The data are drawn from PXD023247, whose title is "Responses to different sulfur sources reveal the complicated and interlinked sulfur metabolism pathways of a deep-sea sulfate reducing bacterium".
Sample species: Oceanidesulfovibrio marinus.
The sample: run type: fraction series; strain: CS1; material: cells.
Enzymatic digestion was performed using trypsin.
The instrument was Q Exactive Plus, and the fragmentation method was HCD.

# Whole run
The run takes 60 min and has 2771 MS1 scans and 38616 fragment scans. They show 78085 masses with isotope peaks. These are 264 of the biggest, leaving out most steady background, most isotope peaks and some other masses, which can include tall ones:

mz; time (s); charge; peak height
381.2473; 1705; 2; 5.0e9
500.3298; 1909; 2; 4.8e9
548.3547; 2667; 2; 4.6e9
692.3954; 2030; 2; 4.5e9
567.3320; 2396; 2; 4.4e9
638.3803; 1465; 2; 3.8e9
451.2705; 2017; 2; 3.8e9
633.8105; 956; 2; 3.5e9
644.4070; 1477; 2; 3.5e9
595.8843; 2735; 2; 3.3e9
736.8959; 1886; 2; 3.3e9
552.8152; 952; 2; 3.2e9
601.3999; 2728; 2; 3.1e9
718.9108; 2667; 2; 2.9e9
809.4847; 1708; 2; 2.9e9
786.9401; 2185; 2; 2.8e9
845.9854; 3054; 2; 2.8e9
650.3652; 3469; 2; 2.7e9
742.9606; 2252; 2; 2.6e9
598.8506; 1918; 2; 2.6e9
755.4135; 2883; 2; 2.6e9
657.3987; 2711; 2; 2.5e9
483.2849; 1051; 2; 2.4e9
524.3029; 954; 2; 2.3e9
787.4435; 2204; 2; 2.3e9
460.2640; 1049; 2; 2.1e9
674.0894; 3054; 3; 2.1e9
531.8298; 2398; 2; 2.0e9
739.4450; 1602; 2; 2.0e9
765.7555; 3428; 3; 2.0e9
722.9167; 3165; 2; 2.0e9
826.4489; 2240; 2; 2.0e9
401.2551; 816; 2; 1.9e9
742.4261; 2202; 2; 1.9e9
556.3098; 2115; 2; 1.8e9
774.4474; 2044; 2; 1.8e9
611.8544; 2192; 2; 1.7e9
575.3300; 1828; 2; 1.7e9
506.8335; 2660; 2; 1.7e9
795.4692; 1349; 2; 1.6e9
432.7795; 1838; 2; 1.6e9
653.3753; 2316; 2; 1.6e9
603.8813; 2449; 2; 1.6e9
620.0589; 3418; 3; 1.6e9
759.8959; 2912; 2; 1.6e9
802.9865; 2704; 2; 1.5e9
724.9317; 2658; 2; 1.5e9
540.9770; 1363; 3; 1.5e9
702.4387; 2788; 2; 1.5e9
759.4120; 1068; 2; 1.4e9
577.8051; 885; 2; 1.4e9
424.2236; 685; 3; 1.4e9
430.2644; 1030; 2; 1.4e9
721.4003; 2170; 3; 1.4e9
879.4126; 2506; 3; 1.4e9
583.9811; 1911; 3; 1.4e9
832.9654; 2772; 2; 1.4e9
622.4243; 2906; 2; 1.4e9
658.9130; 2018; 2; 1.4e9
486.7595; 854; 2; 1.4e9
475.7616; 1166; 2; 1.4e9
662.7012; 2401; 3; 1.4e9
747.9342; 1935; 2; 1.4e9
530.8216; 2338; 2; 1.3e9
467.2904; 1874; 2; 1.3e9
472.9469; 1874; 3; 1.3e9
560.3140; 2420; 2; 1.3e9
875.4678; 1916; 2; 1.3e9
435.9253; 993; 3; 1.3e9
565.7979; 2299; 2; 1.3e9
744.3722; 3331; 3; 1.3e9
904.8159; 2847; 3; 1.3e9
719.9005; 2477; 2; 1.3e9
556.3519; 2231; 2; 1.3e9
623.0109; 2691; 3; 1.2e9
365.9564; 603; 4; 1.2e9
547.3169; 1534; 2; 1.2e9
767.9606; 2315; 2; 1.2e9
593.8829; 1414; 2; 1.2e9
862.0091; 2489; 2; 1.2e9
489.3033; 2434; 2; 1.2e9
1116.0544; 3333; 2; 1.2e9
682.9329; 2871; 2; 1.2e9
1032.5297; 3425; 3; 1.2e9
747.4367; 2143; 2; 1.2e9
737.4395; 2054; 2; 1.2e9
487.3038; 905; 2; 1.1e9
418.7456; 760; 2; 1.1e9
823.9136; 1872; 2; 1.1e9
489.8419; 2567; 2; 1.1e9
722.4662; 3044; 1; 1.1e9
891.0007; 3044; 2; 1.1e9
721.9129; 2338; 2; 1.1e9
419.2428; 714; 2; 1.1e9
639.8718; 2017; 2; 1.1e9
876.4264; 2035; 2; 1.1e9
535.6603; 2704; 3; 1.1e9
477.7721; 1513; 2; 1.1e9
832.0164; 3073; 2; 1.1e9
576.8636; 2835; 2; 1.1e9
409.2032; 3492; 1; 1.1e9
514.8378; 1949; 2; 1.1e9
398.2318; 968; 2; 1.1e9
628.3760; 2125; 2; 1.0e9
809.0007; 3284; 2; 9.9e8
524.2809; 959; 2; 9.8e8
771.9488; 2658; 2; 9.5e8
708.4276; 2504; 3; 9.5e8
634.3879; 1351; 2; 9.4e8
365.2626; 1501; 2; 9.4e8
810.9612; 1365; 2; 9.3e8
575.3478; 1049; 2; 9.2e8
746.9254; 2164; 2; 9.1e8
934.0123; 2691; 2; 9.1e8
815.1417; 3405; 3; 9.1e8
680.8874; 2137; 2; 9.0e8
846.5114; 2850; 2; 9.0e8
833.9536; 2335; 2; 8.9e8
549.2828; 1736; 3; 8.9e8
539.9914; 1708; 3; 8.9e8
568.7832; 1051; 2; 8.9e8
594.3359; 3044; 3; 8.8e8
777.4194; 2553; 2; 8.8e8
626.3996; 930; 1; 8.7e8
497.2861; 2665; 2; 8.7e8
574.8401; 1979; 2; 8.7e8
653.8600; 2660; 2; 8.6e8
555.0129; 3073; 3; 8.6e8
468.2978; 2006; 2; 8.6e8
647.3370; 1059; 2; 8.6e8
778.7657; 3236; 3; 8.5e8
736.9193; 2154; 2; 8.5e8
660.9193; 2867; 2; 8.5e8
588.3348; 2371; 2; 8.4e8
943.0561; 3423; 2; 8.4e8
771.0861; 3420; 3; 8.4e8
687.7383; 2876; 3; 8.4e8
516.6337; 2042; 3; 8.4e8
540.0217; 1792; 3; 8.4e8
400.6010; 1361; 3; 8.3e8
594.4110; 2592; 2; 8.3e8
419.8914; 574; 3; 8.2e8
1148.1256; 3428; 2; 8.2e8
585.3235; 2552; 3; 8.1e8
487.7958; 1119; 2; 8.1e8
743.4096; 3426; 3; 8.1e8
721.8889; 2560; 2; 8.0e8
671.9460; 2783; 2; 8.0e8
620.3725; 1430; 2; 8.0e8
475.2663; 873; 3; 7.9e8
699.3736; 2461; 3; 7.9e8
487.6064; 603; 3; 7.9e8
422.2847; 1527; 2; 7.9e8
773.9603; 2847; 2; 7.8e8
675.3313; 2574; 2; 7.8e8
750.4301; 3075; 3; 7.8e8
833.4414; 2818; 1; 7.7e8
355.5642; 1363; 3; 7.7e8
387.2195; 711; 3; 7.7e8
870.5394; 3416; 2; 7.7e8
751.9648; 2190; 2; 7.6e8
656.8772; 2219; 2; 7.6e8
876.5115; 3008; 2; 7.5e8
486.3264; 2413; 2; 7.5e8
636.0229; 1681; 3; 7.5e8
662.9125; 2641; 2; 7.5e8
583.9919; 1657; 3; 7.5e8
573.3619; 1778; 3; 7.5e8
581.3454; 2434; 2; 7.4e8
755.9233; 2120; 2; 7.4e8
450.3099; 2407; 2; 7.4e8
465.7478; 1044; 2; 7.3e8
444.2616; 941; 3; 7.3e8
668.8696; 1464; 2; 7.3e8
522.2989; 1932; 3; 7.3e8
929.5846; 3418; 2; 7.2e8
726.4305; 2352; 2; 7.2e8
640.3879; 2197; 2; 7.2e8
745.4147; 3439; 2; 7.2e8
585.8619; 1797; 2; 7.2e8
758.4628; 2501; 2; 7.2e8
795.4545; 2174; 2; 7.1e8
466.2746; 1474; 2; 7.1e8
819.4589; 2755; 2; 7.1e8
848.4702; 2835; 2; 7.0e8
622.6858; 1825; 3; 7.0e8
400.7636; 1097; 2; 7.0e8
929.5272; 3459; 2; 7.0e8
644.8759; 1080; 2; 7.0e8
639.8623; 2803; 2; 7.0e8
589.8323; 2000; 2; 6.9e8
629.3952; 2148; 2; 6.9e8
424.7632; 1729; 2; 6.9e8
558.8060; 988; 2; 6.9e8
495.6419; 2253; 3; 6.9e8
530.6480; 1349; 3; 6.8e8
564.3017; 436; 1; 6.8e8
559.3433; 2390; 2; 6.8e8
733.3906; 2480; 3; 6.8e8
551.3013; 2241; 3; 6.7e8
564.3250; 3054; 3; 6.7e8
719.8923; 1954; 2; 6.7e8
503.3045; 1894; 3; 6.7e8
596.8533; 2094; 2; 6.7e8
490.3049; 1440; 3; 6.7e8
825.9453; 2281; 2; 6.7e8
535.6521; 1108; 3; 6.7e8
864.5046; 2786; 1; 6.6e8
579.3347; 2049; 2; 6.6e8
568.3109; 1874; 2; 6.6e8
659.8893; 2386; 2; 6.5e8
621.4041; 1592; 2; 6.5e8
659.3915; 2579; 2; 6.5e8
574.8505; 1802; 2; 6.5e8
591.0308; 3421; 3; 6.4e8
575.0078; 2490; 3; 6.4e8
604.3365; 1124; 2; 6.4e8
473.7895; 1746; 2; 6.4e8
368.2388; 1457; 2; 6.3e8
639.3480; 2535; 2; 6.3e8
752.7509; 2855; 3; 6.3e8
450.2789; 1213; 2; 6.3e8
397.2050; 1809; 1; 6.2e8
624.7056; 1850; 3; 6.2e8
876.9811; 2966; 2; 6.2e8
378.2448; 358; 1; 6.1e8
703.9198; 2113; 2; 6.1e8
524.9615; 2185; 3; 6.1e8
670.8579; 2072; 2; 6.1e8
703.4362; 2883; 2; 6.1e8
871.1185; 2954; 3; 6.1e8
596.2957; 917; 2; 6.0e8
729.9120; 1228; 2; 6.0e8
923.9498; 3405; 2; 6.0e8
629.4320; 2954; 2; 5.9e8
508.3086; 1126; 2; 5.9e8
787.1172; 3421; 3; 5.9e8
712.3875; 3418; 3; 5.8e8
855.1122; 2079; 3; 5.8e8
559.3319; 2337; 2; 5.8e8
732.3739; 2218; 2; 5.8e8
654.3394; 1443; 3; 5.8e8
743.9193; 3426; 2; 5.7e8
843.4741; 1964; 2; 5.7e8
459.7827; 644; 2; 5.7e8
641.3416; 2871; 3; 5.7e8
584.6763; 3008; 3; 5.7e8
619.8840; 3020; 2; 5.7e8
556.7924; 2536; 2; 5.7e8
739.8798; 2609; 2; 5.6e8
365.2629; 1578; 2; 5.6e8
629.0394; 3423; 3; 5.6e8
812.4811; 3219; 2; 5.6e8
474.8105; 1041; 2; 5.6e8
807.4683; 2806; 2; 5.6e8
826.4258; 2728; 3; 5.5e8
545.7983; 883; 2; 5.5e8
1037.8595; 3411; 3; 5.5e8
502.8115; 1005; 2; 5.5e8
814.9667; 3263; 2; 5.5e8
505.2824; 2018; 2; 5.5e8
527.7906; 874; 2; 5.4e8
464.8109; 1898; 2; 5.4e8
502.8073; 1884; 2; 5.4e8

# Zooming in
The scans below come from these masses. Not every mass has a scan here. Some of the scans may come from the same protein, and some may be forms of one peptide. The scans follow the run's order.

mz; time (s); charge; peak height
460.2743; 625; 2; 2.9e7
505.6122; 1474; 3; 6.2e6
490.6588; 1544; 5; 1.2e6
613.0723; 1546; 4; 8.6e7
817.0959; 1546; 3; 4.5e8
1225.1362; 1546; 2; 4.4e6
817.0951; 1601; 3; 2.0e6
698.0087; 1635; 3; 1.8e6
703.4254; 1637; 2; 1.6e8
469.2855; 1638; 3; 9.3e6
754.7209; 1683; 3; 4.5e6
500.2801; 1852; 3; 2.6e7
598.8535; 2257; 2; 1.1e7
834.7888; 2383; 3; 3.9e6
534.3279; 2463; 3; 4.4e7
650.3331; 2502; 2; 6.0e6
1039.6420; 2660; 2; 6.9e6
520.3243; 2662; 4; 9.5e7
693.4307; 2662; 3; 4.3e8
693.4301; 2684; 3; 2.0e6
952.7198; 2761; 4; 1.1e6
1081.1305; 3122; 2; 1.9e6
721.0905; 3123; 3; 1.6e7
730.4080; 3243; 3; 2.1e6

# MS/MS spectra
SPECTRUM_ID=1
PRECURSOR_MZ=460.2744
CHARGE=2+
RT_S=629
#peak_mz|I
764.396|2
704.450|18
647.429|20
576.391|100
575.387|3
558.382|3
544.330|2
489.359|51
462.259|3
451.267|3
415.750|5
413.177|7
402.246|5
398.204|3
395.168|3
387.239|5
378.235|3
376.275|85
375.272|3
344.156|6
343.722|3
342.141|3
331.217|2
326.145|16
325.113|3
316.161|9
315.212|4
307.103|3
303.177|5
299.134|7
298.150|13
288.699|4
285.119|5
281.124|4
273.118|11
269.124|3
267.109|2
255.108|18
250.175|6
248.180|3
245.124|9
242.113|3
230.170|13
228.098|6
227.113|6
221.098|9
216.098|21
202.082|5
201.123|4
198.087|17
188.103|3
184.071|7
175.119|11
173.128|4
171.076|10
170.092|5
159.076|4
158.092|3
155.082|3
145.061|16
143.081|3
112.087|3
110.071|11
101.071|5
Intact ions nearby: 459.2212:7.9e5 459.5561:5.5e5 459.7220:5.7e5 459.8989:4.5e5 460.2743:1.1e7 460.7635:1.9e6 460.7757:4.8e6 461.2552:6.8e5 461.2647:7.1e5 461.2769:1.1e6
Hits:
#1 AGSGASLK(+229.16) - 99%
Marked peaks: {"a2": 101.071, "int GS": 145.061, "int AS": 159.076, "int SL-CO": 173.128, "int GSG-H2O": 184.071, "a3": 188.103, "b3-H2O": 198.087, "int SL": 201.123, "int GSG": 202.082, "b3": 216.098, "cleaved tag": 230.170, "a4": 245.124, "b4-H2O": 255.108, "b4": 273.118, "y4-H2O++": 315.212, "a5": 316.161, "b5-H2O": 326.145, "y5-H2O++": 343.722, "b5": 344.156, "y1": 376.275, "y6-H2O++": 387.239, "b6-H2O": 413.177, "y7-H2O++": 415.750, "precursor-H2O++": 451.267, "y2": 489.359, "y3-H2O": 558.382, "y3": 576.391, "y4": 647.429, "y5": 704.450}

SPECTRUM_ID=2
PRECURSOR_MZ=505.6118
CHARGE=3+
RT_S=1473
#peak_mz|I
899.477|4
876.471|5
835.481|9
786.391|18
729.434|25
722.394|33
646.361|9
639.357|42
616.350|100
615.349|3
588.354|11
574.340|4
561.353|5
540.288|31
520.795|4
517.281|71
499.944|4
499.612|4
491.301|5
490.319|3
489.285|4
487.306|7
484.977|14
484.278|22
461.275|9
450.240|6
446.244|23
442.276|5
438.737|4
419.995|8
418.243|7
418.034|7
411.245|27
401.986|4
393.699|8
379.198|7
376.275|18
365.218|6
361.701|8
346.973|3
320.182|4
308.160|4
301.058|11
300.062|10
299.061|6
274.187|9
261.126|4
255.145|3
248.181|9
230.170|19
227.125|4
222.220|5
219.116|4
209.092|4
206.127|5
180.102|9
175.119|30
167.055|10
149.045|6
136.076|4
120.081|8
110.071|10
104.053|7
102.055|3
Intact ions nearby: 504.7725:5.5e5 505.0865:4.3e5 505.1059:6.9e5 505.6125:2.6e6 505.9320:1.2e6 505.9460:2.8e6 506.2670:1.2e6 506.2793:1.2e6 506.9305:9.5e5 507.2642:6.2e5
Hits:
#1 (+229.16)-TDAVIM(+15.99)VEHVR - 99%
Marked peaks: {"imm. E": 102.055, "imm. M": 104.053, "imm. H": 110.071, "y1": 175.119, "y3++": 206.127, "cleaved tag": 230.170, "int IM(+15.99)": 261.126, "y2": 274.187, "y5++": 320.182, "y6-CH4SO++": 361.701, "y6++": 393.699, "y3": 411.245, "y7-CH4SO++": 418.243, "b2": 446.244, "y7++": 450.240, "precursor-CH4SO+++": 484.278, "a3": 489.285, "precursor-H2O+++": 499.612, "precursor-H2O+++ iso1": 499.944, "b3": 517.281, "y4": 540.288, "a4": 588.354, "b4": 616.350, "y5": 639.357, "y6-CH4SO": 722.394, "b5": 729.434, "y6": 786.391, "y7-CH4SO": 835.481, "b6": 876.471, "y7": 899.477}

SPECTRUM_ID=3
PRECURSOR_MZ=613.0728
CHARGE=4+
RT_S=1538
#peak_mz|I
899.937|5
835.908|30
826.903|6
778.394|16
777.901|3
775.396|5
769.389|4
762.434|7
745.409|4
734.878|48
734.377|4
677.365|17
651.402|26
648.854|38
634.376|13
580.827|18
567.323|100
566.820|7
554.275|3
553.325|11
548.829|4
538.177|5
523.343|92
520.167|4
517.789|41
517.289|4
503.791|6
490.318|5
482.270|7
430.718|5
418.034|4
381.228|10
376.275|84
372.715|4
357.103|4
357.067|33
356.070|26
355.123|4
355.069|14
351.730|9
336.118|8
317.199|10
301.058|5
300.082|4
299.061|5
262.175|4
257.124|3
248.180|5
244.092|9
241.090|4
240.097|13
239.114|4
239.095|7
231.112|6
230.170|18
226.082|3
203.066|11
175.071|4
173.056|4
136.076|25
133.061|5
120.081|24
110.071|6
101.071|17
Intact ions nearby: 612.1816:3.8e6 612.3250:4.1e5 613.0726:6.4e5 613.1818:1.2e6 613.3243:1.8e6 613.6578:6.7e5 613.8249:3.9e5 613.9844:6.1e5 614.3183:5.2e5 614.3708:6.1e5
Hits:
#1 (+229.16)-K(+229.16)DC(+57.02)TAVYGDSDQQFK(+229.16) - 99%
Marked peaks: {"imm. Q": 101.071, "imm. F": 120.081, "imm. Y": 136.076, "int GD": 173.056, "int DS-CO": 175.071, "int DS": 203.066, "cleaved tag": 230.170, "int DQ": 244.092, "int QQ": 257.124, "y2++": 262.175, "int YGD": 336.118, "b2++": 351.730, "y1": 376.275, "b4++": 482.270, "b5++": 517.789, "y2": 523.343, "b6++": 567.323, "y3-NH3": 634.376, "b7++": 648.854, "y3": 651.402, "b8++": 677.365, "b9++": 734.878, "y4-NH3": 762.434, "b10-H2O++": 769.389, "b10++": 778.394, "b11-H2O++": 826.903, "b11++": 835.908, "b12++": 899.937}

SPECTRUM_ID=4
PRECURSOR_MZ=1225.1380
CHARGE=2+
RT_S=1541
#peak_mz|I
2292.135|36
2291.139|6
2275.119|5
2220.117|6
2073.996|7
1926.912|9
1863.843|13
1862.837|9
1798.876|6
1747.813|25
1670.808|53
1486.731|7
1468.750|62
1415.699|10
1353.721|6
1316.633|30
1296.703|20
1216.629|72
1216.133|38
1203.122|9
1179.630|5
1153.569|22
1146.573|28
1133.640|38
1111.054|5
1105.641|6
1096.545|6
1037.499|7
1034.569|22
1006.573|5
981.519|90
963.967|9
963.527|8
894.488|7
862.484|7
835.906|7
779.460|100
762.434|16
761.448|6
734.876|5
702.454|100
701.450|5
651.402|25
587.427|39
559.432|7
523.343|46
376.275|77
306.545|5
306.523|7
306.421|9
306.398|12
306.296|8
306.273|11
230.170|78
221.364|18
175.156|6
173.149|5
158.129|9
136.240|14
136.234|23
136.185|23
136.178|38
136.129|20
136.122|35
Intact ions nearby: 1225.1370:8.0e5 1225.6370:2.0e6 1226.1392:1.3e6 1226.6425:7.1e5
The same neutral mass as scan 3, at another charge and at about the same time. The peaks in common include that scan's b9++, b11++, y1, y2 and y3.
Hits:
#1 (+229.16)-K(+229.16)DC(+57.02)TAVYGDSDQQFK(+229.16) - 99%
Marked peaks: {"cleaved tag": 230.170, "y1": 376.275, "y2": 523.343, "a1": 559.432, "b1": 587.427, "y3": 651.402, "b2": 702.454, "b9++": 734.876, "y4-H2O": 761.448, "y4-NH3": 762.434, "y4": 779.460, "b11++": 835.906, "b3": 862.484, "y5": 894.488, "b4": 963.527, "b13++": 963.967, "y6": 981.519, "a5": 1006.573, "b5": 1034.569, "b14++": 1037.499, "y7": 1096.545, "a6": 1105.641, "b6": 1133.640, "y8": 1153.569, "precursor-H2O++": 1216.133, "precursor-NH3++": 1216.629, "b7": 1296.703, "y9": 1316.633, "b8": 1353.721, "y10": 1415.699, "b9": 1468.750, "y11": 1486.731, "b11": 1670.808, "y13": 1747.813, "b12": 1798.876, "y14": 1862.837, "y14 iso1": 1863.843, "b13": 1926.912, "b14": 2073.996}

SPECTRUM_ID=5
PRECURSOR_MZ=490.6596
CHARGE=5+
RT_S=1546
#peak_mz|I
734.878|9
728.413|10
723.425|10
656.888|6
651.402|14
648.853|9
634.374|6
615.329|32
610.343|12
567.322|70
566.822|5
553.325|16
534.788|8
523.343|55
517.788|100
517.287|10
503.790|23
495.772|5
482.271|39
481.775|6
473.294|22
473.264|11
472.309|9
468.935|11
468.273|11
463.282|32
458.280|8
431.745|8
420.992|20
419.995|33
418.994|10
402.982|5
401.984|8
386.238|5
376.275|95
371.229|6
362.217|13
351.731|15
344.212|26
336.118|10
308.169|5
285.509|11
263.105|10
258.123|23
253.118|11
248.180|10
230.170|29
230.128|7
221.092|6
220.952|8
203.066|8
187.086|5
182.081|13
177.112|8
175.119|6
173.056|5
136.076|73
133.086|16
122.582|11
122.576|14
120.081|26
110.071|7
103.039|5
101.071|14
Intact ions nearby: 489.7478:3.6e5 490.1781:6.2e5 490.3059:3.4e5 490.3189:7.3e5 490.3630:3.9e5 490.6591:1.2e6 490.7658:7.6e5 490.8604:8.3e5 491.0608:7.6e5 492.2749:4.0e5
The same neutral mass as scan 4, in a different charge state and at about the same time. The peaks in common include that scan's b9++, y1, y2 and y3.
Hits:
#1 (+229.16)-K(+229.16)DC(+57.02)TAVYGDSDQQFK(+229.16) - 99%
Marked peaks: {"imm. Q": 101.071, "imm. F": 120.081, "imm. Y": 136.076, "int GD": 173.056, "int DS": 203.066, "int YG": 221.092, "cleaved tag": 230.170, "int YGD": 336.118, "b2++": 351.731, "y1": 376.275, "b3++": 431.745, "b4-H2O++": 473.264, "b4++": 482.271, "b5++": 517.788, "y2": 523.343, "b6++": 567.322, "y3-NH3": 634.374, "b7++": 648.853, "y3": 651.402, "b9++": 734.878}

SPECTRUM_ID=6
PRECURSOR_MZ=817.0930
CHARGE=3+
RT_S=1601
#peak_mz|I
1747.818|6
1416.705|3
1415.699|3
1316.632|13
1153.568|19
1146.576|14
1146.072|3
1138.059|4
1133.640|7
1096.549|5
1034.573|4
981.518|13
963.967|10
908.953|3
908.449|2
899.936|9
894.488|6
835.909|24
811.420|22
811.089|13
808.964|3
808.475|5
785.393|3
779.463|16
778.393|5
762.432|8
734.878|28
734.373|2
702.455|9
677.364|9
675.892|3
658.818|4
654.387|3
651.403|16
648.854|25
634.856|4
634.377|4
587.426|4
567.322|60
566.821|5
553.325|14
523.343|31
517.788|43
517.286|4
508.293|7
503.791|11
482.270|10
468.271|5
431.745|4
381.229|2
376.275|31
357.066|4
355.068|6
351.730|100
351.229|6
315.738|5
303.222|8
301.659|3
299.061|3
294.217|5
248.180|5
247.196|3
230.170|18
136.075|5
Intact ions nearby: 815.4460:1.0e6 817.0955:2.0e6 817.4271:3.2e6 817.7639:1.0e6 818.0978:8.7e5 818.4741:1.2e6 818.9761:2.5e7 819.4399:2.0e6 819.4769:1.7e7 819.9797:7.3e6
Same neutral mass as scan 4, at another charge. Shared peaks include scan 4's y4, y5, y6, y7, y8, y9, y10 and y13.
Hits:
#1 (+229.16)-K(+229.16)DC(+57.02)TAVYGDSDQQFK(+229.16) - 99%
Marked peaks: {"imm. Y": 136.075, "cleaved tag": 230.170, "b1++": 294.217, "b2++": 351.730, "y1": 376.275, "b3++": 431.745, "b4++": 482.270, "b5++": 517.788, "y2": 523.343, "b6++": 567.322, "b1": 587.426, "y3-NH3": 634.377, "b7++": 648.854, "y3": 651.403, "y9++": 658.818, "b8++": 677.364, "b2": 702.455, "b9++": 734.878, "y4-NH3": 762.432, "b10++": 778.393, "y4": 779.463, "y12-H2O++": 785.393, "precursor-H2O+++": 811.089, "precursor-NH3+++": 811.420, "b11++": 835.909, "y5": 894.488, "b12++": 899.936, "b13++": 963.967, "y6": 981.518, "b5": 1034.573, "y7": 1096.549, "b6": 1133.640, "y8": 1153.568, "y9": 1316.632, "y10": 1415.699, "y10 iso1": 1416.705, "y13": 1747.818}

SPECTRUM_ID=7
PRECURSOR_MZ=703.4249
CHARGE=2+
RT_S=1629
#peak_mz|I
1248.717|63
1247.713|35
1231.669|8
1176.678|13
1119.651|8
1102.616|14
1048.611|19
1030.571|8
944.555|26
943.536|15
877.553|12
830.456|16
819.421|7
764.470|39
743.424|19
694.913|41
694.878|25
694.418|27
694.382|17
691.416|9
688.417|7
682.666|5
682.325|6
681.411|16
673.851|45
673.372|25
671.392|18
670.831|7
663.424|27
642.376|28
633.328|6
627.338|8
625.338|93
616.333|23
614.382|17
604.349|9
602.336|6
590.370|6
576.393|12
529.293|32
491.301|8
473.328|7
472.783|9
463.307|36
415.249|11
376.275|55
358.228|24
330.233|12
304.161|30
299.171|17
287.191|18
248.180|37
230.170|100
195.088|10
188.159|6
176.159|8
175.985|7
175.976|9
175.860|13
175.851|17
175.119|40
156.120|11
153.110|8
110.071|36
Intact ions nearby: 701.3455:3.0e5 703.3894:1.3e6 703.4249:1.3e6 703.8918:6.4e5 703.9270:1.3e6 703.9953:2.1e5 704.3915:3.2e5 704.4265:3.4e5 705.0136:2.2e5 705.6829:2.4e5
Hits:
#1 (+229.16)-GAGNITSLSK(+229.16) - 99%
Marked peaks: {"cleaved tag": 230.170, "b1": 287.191, "a2": 330.233, "b2": 358.228, "y1": 376.275, "b3": 415.249, "y2": 463.307, "b4": 529.293, "y3": 576.393, "a5": 614.382, "b5": 642.376, "y4": 663.424, "precursor-H2O++": 694.418, "precursor-NH3++": 694.913, "b6": 743.424, "y5": 764.470, "b7": 830.456, "y6": 877.553, "b8": 943.536, "b9": 1030.571, "y8": 1048.611, "y9": 1119.651}

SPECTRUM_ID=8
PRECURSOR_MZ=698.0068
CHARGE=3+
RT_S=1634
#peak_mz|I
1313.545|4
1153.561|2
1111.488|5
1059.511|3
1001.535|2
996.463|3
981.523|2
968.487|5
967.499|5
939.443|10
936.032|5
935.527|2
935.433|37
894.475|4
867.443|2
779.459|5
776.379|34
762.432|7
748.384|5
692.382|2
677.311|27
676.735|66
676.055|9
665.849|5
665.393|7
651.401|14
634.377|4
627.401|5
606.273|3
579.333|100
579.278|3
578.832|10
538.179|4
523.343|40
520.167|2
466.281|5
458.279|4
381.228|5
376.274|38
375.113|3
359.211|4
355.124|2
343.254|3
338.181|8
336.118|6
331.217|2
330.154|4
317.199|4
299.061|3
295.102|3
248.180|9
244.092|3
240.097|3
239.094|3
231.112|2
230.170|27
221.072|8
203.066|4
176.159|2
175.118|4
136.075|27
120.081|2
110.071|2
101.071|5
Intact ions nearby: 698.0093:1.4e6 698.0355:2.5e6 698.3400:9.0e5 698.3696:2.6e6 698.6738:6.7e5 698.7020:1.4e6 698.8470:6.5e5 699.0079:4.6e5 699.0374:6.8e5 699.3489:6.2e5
Compared with scan 6, the neutral mass is about 357.26 Da lighter. Recurring here: that scan's y1, y2, y3, y4, y6 and y8. Shifted by that mass: that scan's b5 to 677.311 (b4 here), b6 to 776.379 (b5 here).
Hits:
#1 (+229.16)-DC(+57.02)TAVYGDSDQQFK(+229.16) - 99%
Marked peaks: {"imm. Q": 101.071, "imm. F": 120.081, "imm. Y": 136.075, "cleaved tag": 230.170, "a1": 317.199, "int YGD": 336.118, "int GDSD": 375.113, "y1": 376.274, "y2": 523.343, "b3": 606.273, "y3-NH3": 634.377, "y3": 651.401, "b4": 677.311, "a5": 748.384, "y4-NH3": 762.432, "b5": 776.379, "y4": 779.459, "b6": 939.443, "y6": 981.523, "b7": 996.463, "b8": 1111.488, "y8": 1153.561, "b10": 1313.545}

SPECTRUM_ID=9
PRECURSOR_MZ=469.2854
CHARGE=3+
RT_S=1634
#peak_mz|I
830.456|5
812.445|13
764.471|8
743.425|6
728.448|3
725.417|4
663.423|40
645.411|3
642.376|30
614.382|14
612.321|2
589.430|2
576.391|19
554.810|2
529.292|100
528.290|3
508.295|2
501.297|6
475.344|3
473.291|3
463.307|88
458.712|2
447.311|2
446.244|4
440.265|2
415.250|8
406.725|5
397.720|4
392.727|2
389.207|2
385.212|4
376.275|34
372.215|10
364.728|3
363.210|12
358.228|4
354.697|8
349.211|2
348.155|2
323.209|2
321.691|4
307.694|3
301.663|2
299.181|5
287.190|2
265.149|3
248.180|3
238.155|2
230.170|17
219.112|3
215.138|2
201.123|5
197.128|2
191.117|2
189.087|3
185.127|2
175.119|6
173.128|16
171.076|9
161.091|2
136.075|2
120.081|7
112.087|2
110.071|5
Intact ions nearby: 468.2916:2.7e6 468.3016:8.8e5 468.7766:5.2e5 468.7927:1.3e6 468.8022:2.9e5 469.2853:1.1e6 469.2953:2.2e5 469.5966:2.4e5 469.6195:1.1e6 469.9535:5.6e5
Same neutral mass as scan 7, in a different charge state and at about the same time. Shared peaks include scan 7's b5, b6, b7, y1, y2, y3, y4 and y5.
Hits:
#1 (+229.16)-GAGNITSLSK(+229.16) - 99%
Marked peaks: {"int TS-CO": 161.091, "int TS-H2O": 171.076, "int SL-CO": 173.128, "int TS": 189.087, "int IT-H2O": 197.128, "int SL": 201.123, "int IT": 215.138, "cleaved tag": 230.170, "b1": 287.190, "y4-H2O++": 323.209, "b2": 358.228, "y1": 376.275, "b3": 415.250, "y2": 463.307, "a4": 501.297, "b4": 529.292, "y3": 576.391, "a5": 614.382, "b5": 642.376, "y4-H2O": 645.411, "y4": 663.423, "b6-H2O": 725.417, "b6": 743.425, "y5": 764.471, "b7-H2O": 812.445, "b7": 830.456}

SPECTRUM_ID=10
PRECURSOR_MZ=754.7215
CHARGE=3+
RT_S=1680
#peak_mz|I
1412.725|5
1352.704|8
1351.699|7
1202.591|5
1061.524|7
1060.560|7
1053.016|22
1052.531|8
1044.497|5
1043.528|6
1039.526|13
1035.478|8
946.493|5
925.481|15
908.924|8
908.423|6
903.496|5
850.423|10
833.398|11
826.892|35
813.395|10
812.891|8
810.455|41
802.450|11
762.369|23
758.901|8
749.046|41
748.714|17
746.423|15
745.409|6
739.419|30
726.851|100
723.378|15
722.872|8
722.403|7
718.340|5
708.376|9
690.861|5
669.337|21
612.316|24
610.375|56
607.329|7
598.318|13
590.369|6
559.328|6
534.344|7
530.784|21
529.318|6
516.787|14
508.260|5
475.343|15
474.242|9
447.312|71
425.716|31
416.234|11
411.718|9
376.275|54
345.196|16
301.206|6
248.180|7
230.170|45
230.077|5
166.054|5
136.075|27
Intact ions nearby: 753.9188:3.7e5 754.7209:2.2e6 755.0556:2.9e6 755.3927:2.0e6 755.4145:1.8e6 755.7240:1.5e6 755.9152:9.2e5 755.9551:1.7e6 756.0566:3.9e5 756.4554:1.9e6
Hits:
#1 (+229.16)-DRYGEPLYNDAEYAK(+229.16) - 99%
Marked peaks: {"imm. Y": 136.075, "int ND": 230.077, "cleaved tag": 230.170, "b1": 345.196, "y1": 376.275, "b5++": 425.716, "y2": 447.312, "b6++": 474.242, "b7++": 530.784, "y3": 610.375, "b8++": 612.316, "b9++": 669.337, "b10-NH3++": 718.340, "b10++": 726.851, "y4": 739.419, "precursor-H2O+++": 748.714, "precursor-NH3+++": 749.046, "b11++": 762.369, "y5": 810.455, "b12++": 826.892, "b5-NH3": 833.398, "b5": 850.423, "b13++": 908.423, "b13++ iso1": 908.924, "y6": 925.481, "y7": 1039.526, "b7-NH3": 1043.528, "b7": 1060.560, "y8": 1202.591, "y10": 1412.725}
Probable second peptide in the scan: (+229.16)-DYVTPDDVK(+229.16) [z=2] - y2 475.343, b2 508.260, y3 590.369, b3 607.329, b4 708.376, y5 802.450, y6 903.496, b7 1035.478

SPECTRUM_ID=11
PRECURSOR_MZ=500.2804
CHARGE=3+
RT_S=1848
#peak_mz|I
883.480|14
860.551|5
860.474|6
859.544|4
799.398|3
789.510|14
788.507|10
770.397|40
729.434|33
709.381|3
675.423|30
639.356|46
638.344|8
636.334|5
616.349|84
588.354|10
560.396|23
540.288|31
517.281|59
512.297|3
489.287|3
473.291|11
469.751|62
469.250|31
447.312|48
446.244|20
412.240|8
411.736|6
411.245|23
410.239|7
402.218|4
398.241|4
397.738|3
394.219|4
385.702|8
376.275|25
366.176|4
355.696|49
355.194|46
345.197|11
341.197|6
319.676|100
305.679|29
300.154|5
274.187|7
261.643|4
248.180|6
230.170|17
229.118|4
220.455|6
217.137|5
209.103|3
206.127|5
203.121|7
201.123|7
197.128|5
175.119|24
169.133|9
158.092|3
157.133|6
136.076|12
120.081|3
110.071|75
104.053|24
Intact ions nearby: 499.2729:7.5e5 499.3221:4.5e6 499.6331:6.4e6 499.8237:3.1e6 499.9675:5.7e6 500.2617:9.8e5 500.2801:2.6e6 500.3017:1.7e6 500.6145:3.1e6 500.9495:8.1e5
Compared with scan 2, this peptide measures about 15.99 Da lighter. Shared peaks include that scan's b4, b5, y1, y2, y3, y3++, y4 and y5. Moved by the same mass, divided by the ion's charge: that scan's b6 to 860.474, y6 to 770.397, y6++ to 385.702, y7 to 883.480.
Hits:
#1 (+229.16)-TDAVIMVEHVR - 99%
Marked peaks: {"imm. M": 104.053, "imm. H": 110.071, "y1-NH3": 158.092, "y1": 175.119, "int VE-CO": 201.123, "y3++": 206.127, "int VE": 229.118, "cleaved tag": 230.170, "y4-H2O++": 261.643, "y2": 274.187, "int VEH": 366.176, "y6++": 385.702, "y3-NH3": 394.219, "y3": 411.245, "b2": 446.244, "a3": 489.287, "b3": 517.281, "y4": 540.288, "a4": 588.354, "b4": 616.349, "y5": 639.356, "b5": 729.434, "y6": 770.397, "b6": 860.474, "y7": 883.480}

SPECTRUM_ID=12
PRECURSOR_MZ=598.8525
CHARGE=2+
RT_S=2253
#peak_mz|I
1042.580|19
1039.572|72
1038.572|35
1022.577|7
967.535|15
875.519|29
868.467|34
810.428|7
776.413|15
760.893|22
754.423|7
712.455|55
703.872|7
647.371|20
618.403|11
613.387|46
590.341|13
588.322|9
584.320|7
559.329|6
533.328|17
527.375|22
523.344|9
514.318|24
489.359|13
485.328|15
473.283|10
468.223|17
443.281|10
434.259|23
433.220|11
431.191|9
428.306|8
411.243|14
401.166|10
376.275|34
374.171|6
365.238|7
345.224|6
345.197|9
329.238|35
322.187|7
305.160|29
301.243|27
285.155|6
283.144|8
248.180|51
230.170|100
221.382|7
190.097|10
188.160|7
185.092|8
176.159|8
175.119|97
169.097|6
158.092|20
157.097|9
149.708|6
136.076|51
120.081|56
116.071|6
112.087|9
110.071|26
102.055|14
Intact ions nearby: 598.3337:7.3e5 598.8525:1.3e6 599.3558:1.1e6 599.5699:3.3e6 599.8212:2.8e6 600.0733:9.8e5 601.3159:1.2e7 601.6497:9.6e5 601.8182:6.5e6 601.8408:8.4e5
Hits:
#1 (+229.16)-VNAVVYFR - 99%
Marked peaks: {"imm. R-NH3": 112.087, "imm. F": 120.081, "imm. Y": 136.076, "y1-NH3": 158.092, "y1": 175.119, "cleaved tag": 230.170, "int NAV": 285.155, "a1": 301.243, "y2-NH3": 305.160, "y2": 322.187, "b1": 329.238, "b2": 443.281, "y3-NH3": 468.223, "b3": 514.318, "y4": 584.320, "precursor-NH3++": 590.341, "b4": 613.387, "b5": 712.455, "y6": 754.423, "y7": 868.467, "b6": 875.519}

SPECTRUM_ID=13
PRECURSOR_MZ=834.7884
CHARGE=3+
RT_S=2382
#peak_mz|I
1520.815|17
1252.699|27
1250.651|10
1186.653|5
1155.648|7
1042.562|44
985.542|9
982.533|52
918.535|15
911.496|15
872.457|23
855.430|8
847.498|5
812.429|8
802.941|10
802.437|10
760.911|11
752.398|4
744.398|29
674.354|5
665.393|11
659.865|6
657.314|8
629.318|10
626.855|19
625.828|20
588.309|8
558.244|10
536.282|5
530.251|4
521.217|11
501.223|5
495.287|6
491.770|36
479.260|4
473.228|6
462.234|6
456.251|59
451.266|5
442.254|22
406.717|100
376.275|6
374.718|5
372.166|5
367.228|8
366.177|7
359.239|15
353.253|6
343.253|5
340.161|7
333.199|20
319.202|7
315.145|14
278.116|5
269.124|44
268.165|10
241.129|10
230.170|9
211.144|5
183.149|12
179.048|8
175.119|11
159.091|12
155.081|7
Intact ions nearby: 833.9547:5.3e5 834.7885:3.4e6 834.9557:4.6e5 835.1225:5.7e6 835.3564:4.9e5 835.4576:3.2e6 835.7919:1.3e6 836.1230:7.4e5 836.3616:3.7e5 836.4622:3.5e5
Hits:
#1 (+229.16)-HQGLM(+15.99)VAPGNPLGIQGVNDLAR - 99%
Marked peaks: {"int PG": 155.081, "y1": 175.119, "int PL-CO": 183.149, "int PL": 211.144, "cleaved tag": 230.170, "int VAP": 268.165, "int PGN": 269.124, "b4++": 333.199, "int APGN": 340.161, "y3": 359.239, "int PGNP": 366.177, "b1": 367.228, "b5++": 406.717, "b6++": 456.251, "int PGNPL": 479.260, "b7++": 491.770, "b2": 495.287, "int PGNPLG": 536.282, "y5": 588.309, "b10++": 625.828, "y12++": 626.855, "b4": 665.393, "b11++": 674.354, "y7": 744.398, "y15-NH3++": 752.398, "y15++": 760.911, "b5": 812.429, "b6-CH4SO": 847.498, "y8-NH3": 855.430, "y8": 872.457, "b6": 911.496, "b7-CH4SO": 918.535, "b7": 982.533, "y9": 985.542, "y10": 1042.562, "y11": 1155.648, "b10-CH4SO": 1186.653, "b10": 1250.651, "y12": 1252.699, "y15": 1520.815}

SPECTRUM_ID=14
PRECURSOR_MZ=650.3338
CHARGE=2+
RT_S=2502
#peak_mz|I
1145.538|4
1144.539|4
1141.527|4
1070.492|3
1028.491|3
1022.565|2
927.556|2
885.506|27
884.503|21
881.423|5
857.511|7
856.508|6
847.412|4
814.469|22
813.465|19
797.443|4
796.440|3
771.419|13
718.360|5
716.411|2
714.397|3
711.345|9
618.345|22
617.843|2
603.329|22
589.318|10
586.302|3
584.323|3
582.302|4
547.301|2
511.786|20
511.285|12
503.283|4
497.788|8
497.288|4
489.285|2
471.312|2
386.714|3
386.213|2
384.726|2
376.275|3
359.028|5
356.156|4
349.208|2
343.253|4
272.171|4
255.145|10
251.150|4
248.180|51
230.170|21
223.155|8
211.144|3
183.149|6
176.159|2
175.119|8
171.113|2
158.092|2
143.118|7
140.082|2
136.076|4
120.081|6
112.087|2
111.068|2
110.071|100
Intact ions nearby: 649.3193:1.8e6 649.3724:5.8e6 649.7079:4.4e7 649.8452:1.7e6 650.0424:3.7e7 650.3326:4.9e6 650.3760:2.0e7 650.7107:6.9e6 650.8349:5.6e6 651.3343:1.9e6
Hits:
#1 (+229.16)-PFDEYFPR - 75%
Marked peaks: {"imm. R-NH3": 112.087, "imm. F": 120.081, "imm. Y": 136.076, "y1-NH3": 158.092, "y1": 175.119, "cleaved tag": 230.170, "y2-NH3": 255.145, "y2": 272.171, "y4": 582.302, "b3": 589.318, "y5": 711.345, "b4": 718.360, "b5": 881.423, "b6": 1028.491}

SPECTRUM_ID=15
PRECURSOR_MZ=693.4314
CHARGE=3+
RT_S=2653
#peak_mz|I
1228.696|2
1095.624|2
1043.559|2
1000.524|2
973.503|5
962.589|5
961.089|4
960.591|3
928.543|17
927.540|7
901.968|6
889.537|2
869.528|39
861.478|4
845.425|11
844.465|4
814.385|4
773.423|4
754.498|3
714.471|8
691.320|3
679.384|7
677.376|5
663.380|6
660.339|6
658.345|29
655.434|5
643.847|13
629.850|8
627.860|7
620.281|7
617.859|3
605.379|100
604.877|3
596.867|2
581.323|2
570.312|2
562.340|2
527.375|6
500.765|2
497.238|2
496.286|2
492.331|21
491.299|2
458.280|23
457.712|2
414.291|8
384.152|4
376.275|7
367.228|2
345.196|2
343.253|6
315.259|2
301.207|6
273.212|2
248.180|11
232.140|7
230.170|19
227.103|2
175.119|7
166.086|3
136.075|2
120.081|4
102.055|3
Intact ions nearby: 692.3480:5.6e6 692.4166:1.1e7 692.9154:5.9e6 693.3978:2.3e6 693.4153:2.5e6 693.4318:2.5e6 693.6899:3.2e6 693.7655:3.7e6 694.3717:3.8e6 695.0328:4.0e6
Hits:
#1 (+229.16)-ALLQVDPELRPQLK(+229.16) - 99%
Marked peaks: {"imm. E": 102.055, "int PE": 227.103, "cleaved tag": 230.170, "a1": 273.212, "b1": 301.207, "y1": 376.275, "b2": 414.291, "y6++": 492.331, "int PELR": 496.286, "b3": 527.375, "y8-NH3++": 596.867, "y8++": 605.379, "b4": 655.434, "y4": 714.471, "b5": 754.498, "b6": 869.528, "y13++": 889.537, "b8": 1095.624}

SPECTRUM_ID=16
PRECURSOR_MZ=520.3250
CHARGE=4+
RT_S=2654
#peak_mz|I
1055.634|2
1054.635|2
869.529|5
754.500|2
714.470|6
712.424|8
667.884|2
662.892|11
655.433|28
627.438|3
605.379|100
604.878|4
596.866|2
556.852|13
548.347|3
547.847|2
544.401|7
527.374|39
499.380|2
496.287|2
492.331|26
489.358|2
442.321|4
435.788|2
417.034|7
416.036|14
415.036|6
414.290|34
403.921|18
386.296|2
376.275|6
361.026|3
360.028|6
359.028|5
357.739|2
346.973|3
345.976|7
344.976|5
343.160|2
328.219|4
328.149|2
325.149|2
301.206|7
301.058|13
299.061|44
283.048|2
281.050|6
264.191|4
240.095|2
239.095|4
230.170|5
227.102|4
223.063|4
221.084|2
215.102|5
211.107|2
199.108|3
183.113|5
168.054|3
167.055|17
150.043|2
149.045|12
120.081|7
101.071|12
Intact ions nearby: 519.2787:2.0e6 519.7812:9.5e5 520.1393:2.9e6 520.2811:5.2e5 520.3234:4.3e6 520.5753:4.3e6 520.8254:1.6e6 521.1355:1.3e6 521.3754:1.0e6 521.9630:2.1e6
The same neutral mass as scan 15, at another charge and at about the same time. Shared peaks include that scan's b3, b4, b5, b6, y1, y4, y6++ and y8++.
Hits:
#1 (+229.16)-ALLQVDPELRPQLK(+229.16) - 99%
Marked peaks: {"imm. Q": 101.071, "int PE-CO": 199.108, "int VD": 215.102, "int PE": 227.102, "cleaved tag": 230.170, "b1": 301.206, "int QVD": 343.160, "y4++": 357.739, "y1": 376.275, "a2": 386.296, "y8+++": 403.921, "b2": 414.290, "y5++": 435.788, "y2": 489.358, "y6++": 492.331, "int PELR": 496.287, "a3": 499.380, "b3": 527.374, "y7-H2O++": 547.847, "y7++": 556.852, "y8-NH3++": 596.866, "y8++": 605.379, "a4": 627.438, "b4": 655.433, "y9++": 662.892, "y10++": 712.424, "y4": 714.470, "b5": 754.500, "b6": 869.529}

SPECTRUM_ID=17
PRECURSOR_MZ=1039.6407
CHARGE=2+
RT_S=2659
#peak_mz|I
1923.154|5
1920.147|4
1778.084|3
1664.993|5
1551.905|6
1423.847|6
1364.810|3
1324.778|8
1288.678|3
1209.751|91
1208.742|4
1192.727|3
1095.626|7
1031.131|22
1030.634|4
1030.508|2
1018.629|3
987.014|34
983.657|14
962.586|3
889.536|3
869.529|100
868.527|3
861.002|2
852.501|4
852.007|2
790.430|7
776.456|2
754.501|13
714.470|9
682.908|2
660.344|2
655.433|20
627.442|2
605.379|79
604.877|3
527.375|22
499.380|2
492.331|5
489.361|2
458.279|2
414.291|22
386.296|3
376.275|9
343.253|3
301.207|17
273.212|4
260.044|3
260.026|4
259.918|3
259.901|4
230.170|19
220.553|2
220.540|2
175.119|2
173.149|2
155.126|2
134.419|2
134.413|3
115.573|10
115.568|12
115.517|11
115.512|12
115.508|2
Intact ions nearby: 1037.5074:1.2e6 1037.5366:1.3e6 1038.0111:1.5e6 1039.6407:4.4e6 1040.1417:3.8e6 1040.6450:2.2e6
The same neutral mass as scan 16, at another charge and at about the same time. The peaks in common include scan 16's b3, b4, b5, b6, y1, y2, y4 and y8++.
Hits:
#1 (+229.16)-ALLQVDPELRPQLK(+229.16) - 99%
Marked peaks: {"cleaved tag": 230.170, "a1": 273.212, "b1": 301.207, "y1": 376.275, "a2": 386.296, "b2": 414.291, "y2": 489.361, "a3": 499.380, "b3": 527.375, "y8++": 605.379, "a4": 627.442, "b4": 655.433, "b10++": 682.908, "y4": 714.470, "b5": 754.501, "y11++": 776.456, "b13++": 852.007, "b6-NH3": 852.501, "b6": 869.529, "y13++": 889.536, "y6": 983.657, "precursor-H2O++": 1030.634, "precursor-NH3++": 1031.131, "b8": 1095.626, "y8-NH3": 1192.727, "y8": 1209.751, "y9": 1324.778, "b10": 1364.810, "y10": 1423.847, "y11": 1551.905, "y12": 1664.993, "y13": 1778.084}

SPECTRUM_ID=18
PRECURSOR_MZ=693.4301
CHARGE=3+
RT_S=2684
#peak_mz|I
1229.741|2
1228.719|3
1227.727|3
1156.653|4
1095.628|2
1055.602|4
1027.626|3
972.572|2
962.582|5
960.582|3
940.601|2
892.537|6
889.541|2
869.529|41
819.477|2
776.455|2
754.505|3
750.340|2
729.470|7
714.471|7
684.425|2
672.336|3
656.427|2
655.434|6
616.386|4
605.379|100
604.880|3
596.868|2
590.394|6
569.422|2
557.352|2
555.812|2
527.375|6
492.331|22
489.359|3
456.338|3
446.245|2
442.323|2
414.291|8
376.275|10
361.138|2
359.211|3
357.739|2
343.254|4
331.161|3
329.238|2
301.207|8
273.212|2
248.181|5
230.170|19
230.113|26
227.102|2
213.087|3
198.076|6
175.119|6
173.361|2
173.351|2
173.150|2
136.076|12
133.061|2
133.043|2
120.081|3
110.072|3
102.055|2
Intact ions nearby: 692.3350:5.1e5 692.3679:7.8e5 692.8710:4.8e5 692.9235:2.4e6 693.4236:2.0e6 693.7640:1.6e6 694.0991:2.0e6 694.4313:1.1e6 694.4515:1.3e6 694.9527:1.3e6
The same neutral mass as scan 17, at another charge and at about the same time. Recurring here: scan 17's b6, b8, y1, y2, y4, y8++, y11++ and y13++.
Hits:
#1 (+229.16)-ALLQVDPELRPQLK(+229.16) - 99%
Marked peaks: {"imm. E": 102.055, "int DP": 213.087, "int PE": 227.102, "cleaved tag": 230.170, "a1": 273.212, "b1": 301.207, "y4++": 357.739, "y1": 376.275, "b2": 414.291, "y2": 489.359, "y6++": 492.331, "b3": 527.375, "y8-NH3++": 596.868, "y8++": 605.379, "b4": 655.434, "y4": 714.471, "b5": 754.505, "y11++": 776.455, "b6": 869.529, "y13++": 889.541, "b8": 1095.628}

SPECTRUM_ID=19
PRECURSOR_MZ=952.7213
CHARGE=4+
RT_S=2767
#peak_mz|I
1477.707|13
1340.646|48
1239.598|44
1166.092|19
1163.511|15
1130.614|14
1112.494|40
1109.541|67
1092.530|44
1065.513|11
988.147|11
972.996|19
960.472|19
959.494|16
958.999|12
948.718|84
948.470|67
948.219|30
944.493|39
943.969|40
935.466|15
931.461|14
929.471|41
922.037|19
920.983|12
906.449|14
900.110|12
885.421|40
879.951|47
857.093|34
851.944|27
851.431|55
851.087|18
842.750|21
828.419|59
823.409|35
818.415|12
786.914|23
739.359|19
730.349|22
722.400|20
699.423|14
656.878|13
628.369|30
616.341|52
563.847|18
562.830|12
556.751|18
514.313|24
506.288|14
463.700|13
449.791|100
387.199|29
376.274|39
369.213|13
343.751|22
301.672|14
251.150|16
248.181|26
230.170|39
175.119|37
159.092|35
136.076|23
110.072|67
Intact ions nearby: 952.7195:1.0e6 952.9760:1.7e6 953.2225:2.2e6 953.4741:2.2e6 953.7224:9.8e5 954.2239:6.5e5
Hits:
#1 (+229.16)-VK(+229.16)PDEVEGMEEGWGTDIHTFYTPDGAEALR - 99%
Marked peaks: {"imm. H": 110.072, "imm. Y": 136.076, "imm. W": 159.092, "y1": 175.119, "cleaved tag": 230.170, "int IH": 251.150, "b2++": 343.751, "b4++": 449.791, "b5++": 514.313, "b6++": 563.847, "y6": 616.341, "b7++": 628.369, "b8++": 656.878, "b9++": 722.400, "y13-H2O++": 730.349, "y13++": 739.359, "b10++": 786.914, "b18+++": 823.409, "y8": 828.419, "b19+++": 857.093, "b12++": 879.951, "y9": 929.471, "precursor-H2O++++": 948.219, "precursor-NH3++++": 948.470, "precursor-NH3++++ iso1": 948.718, "b21+++": 960.472, "b13++": 972.996, "y10": 1092.530, "b16++": 1109.541, "b17++": 1166.092, "y11": 1239.598, "y12": 1340.646, "y13": 1477.707}

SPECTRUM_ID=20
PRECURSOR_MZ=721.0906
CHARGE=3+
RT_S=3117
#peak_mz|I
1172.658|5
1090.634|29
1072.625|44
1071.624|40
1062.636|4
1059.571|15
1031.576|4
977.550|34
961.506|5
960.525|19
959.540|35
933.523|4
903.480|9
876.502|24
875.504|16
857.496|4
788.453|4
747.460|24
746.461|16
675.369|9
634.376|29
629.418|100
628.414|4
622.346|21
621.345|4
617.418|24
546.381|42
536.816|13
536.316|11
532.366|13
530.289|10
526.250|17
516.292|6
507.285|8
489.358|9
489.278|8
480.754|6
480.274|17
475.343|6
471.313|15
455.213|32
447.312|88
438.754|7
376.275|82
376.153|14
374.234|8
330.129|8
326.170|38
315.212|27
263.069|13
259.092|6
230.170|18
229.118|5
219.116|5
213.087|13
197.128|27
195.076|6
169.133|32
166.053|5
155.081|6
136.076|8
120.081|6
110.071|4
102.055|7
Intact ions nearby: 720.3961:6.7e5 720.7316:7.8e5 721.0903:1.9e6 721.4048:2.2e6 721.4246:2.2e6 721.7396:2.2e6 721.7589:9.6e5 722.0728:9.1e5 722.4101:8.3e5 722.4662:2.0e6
Hits:
#1 (+229.16)-AGIYLETIPVEEAVAK(+229.16) - 99%
Marked peaks: {"imm. E": 102.055, "imm. Y": 136.076, "int PV-CO": 169.133, "int PV": 197.128, "int VE": 229.118, "cleaved tag": 230.170, "int EE": 259.092, "int PVE": 326.170, "int EEA": 330.129, "y1": 376.275, "y2": 447.312, "int PVEE": 455.213, "b3": 471.313, "int PVEEA": 526.250, "y8++": 536.316, "y8++ iso1": 536.816, "y3": 546.381, "y4": 617.418, "b4": 634.376, "y5": 746.461, "b5": 747.460, "y6-H2O": 857.496, "y6": 875.504, "b6": 876.502, "b7-H2O": 959.540, "b7": 977.550, "a8": 1062.636, "y8": 1071.624, "b8-H2O": 1072.625, "b8": 1090.634}
Probable second peptide in the scan: (+229.16)-AGIGM(+15.99)LDGVLDM(+15.99)VPGVK(+229.16) [z=3] - y2 475.343, y3 532.366, y4 629.418, b5 675.369, b6 788.453, b7 903.480, b9 1059.571, b10 1172.658

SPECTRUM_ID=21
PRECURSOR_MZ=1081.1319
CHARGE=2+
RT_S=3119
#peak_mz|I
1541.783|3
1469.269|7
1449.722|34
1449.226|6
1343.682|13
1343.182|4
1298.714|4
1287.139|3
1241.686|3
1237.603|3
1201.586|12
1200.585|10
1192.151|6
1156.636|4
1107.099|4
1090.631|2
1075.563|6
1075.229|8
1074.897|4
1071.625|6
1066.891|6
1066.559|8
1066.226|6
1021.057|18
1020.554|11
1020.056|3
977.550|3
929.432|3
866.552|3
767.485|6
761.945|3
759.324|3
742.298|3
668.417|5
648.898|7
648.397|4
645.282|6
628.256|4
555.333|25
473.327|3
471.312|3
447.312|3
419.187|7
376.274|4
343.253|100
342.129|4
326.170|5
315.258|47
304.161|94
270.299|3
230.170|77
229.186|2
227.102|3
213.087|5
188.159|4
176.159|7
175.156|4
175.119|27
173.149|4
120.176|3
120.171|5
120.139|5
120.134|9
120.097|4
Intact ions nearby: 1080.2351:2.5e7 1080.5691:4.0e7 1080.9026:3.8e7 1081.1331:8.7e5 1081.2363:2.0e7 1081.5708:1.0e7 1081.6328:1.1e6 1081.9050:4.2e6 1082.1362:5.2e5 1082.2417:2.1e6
Same neutral mass as scan 20, in a different charge state and at about the same time. Recurring here: that scan's b3, b7, b8, y1, y2 and y8.
Hits:
#1 (+229.16)-AGIYLETIPVEEAVAK(+229.16) - 90%
Marked peaks: {"cleaved tag": 230.170, "y1": 376.274, "y2": 447.312, "b3": 471.312, "b7": 977.550, "y8": 1071.625, "b8": 1090.631}
Probable second peptide in the scan: (+229.16)-LPDLVVATTRPETMLGDTAVAVNPEDER [z=3] - y1 175.119, y2 304.161, y3 419.187, b3 555.333, y5 645.282, b4 668.417, y6 759.324, b5 767.485, b6 866.552, y8 929.432, y11 1200.585

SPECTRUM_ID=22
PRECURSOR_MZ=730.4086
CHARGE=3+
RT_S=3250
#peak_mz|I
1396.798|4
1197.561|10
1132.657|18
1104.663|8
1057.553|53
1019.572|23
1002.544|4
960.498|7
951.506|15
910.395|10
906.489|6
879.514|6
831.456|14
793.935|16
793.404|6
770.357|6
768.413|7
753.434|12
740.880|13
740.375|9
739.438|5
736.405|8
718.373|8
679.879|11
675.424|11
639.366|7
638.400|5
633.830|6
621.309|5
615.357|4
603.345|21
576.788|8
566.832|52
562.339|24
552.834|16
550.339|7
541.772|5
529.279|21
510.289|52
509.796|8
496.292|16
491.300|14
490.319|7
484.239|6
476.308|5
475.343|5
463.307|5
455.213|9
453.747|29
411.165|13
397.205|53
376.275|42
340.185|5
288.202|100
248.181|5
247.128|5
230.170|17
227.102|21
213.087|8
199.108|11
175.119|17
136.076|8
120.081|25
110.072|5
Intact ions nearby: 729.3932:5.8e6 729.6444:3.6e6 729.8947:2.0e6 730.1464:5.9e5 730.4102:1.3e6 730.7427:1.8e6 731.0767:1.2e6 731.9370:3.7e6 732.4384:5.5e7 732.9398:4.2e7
Hits:
#1 (+229.16)-ERYDLIIPELDLSDLR - 98%
Marked peaks: {"imm. Y": 136.076, "y1": 175.119, "int PE-CO": 199.108, "int PE": 227.102, "cleaved tag": 230.170, "y2": 288.202, "int IPE": 340.185, "b4++": 397.205, "b5++": 453.747, "int PELD": 455.213, "b6++": 510.289, "y9++": 529.279, "b7++": 566.832, "y5": 603.345, "b8++": 615.357, "b9++": 679.879, "y6": 718.373, "b4": 793.404, "b11++": 793.935, "y7": 831.456, "b5": 906.489, "b14++": 951.506, "y8": 960.498, "b6-NH3": 1002.544, "b6": 1019.572, "y9": 1057.553, "a7": 1104.663, "b7": 1132.657, "y12": 1396.798}
Probable second peptide in the scan: (+229.16)-VFYEQDADLGFLADK(+229.16) [z=3] - y1 376.275, b2 476.308, y2 491.300, y3 562.339, b3 639.366, y4 675.424, b4 768.413, y6 879.514, b8 1197.561

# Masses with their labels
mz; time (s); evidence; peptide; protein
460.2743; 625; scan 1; AGSGASLK(+229.16); ABC transporter substrate-binding protein (A0A6P1ZGX9)
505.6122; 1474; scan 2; (+229.16)-TDAVIM(+15.99)VEHVR; Molybdopterin molybdenumtransferase (A0ABX6NH19)
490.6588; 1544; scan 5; (+229.16)-K(+229.16)DC(+57.02)TAVYGDSDQQFK(+229.16); ABC transporter substrate-binding protein (A0A6P1ZGX9)
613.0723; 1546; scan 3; (+229.16)-K(+229.16)DC(+57.02)TAVYGDSDQQFK(+229.16); ABC transporter substrate-binding protein (A0A6P1ZGX9)
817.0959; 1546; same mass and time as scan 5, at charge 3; (+229.16)-K(+229.16)DC(+57.02)TAVYGDSDQQFK(+229.16); ABC transporter substrate-binding protein (A0A6P1ZGX9)
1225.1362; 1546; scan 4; (+229.16)-K(+229.16)DC(+57.02)TAVYGDSDQQFK(+229.16); ABC transporter substrate-binding protein (A0A6P1ZGX9)
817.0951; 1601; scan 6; (+229.16)-K(+229.16)DC(+57.02)TAVYGDSDQQFK(+229.16); ABC transporter substrate-binding protein (A0A6P1ZGX9)
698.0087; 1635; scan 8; (+229.16)-DC(+57.02)TAVYGDSDQQFK(+229.16); ABC transporter substrate-binding protein (A0A6P1ZGX9)
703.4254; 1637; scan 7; (+229.16)-GAGNITSLSK(+229.16); Molybdopterin molybdenumtransferase (A0ABX6NH19)
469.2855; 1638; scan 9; (+229.16)-GAGNITSLSK(+229.16); Molybdopterin molybdenumtransferase (A0ABX6NH19)
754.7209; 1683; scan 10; (+229.16)-DRYGEPLYNDAEYAK(+229.16); ABC transporter substrate-binding protein (A0A6P1ZGX9)
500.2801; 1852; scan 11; (+229.16)-TDAVIMVEHVR; Molybdopterin molybdenumtransferase (A0ABX6NH19)
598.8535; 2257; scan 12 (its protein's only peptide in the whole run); (+229.16)-VNAVVYFR; Slipin family protein (A0A6P1ZNI5) (rests on one peptide)
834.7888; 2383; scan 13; (+229.16)-HQGLM(+15.99)VAPGNPLGIQGVNDLAR; Molybdopterin molybdenumtransferase (A0ABX6NH19)
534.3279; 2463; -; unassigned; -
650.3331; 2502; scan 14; (+229.16)-PFDEYFPR (uncertain); rpsI, if the peptide is right
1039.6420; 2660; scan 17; (+229.16)-ALLQVDPELRPQLK(+229.16); rpsI
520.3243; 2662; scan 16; (+229.16)-ALLQVDPELRPQLK(+229.16); rpsI
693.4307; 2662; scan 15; (+229.16)-ALLQVDPELRPQLK(+229.16); rpsI
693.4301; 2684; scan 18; (+229.16)-ALLQVDPELRPQLK(+229.16); rpsI
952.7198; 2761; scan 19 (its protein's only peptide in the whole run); (+229.16)-VK(+229.16)PDEVEGMEEGWGTDIHTFYTPDGAEALR; NAD(P)/FAD-dependent oxidoreductase (A0A6P1ZG25) (rests on one peptide)
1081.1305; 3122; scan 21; (+229.16)-AGIYLETIPVEEAVAK(+229.16); Molybdopterin molybdenumtransferase (A0ABX6NH19)
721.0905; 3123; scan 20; (+229.16)-AGIYLETIPVEEAVAK(+229.16); Molybdopterin molybdenumtransferase (A0ABX6NH19)
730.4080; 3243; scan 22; (+229.16)-ERYDLIIPELDLSDLR; Molybdopterin molybdenumtransferase (A0ABX6NH19)

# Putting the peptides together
- Scans 1, 3, 4, 5, 6, 8 and 10: 4 peptides of ABC transporter substrate-binding protein (DQK91_15525, A0A6P1ZGX9). These scans cover residues 21-35, 67-74 and 263-277 of its 281 residues.
- Scans 2, 7, 9, 11, 13, 20, 21 and 22: 5 peptides of Molybdopterin molybdenumtransferase (E8L03_13745, A0ABX6NH19). These scans cover residues 7-22, 109-119, 378-387, 505-526 and 603-618 of its 659 residues.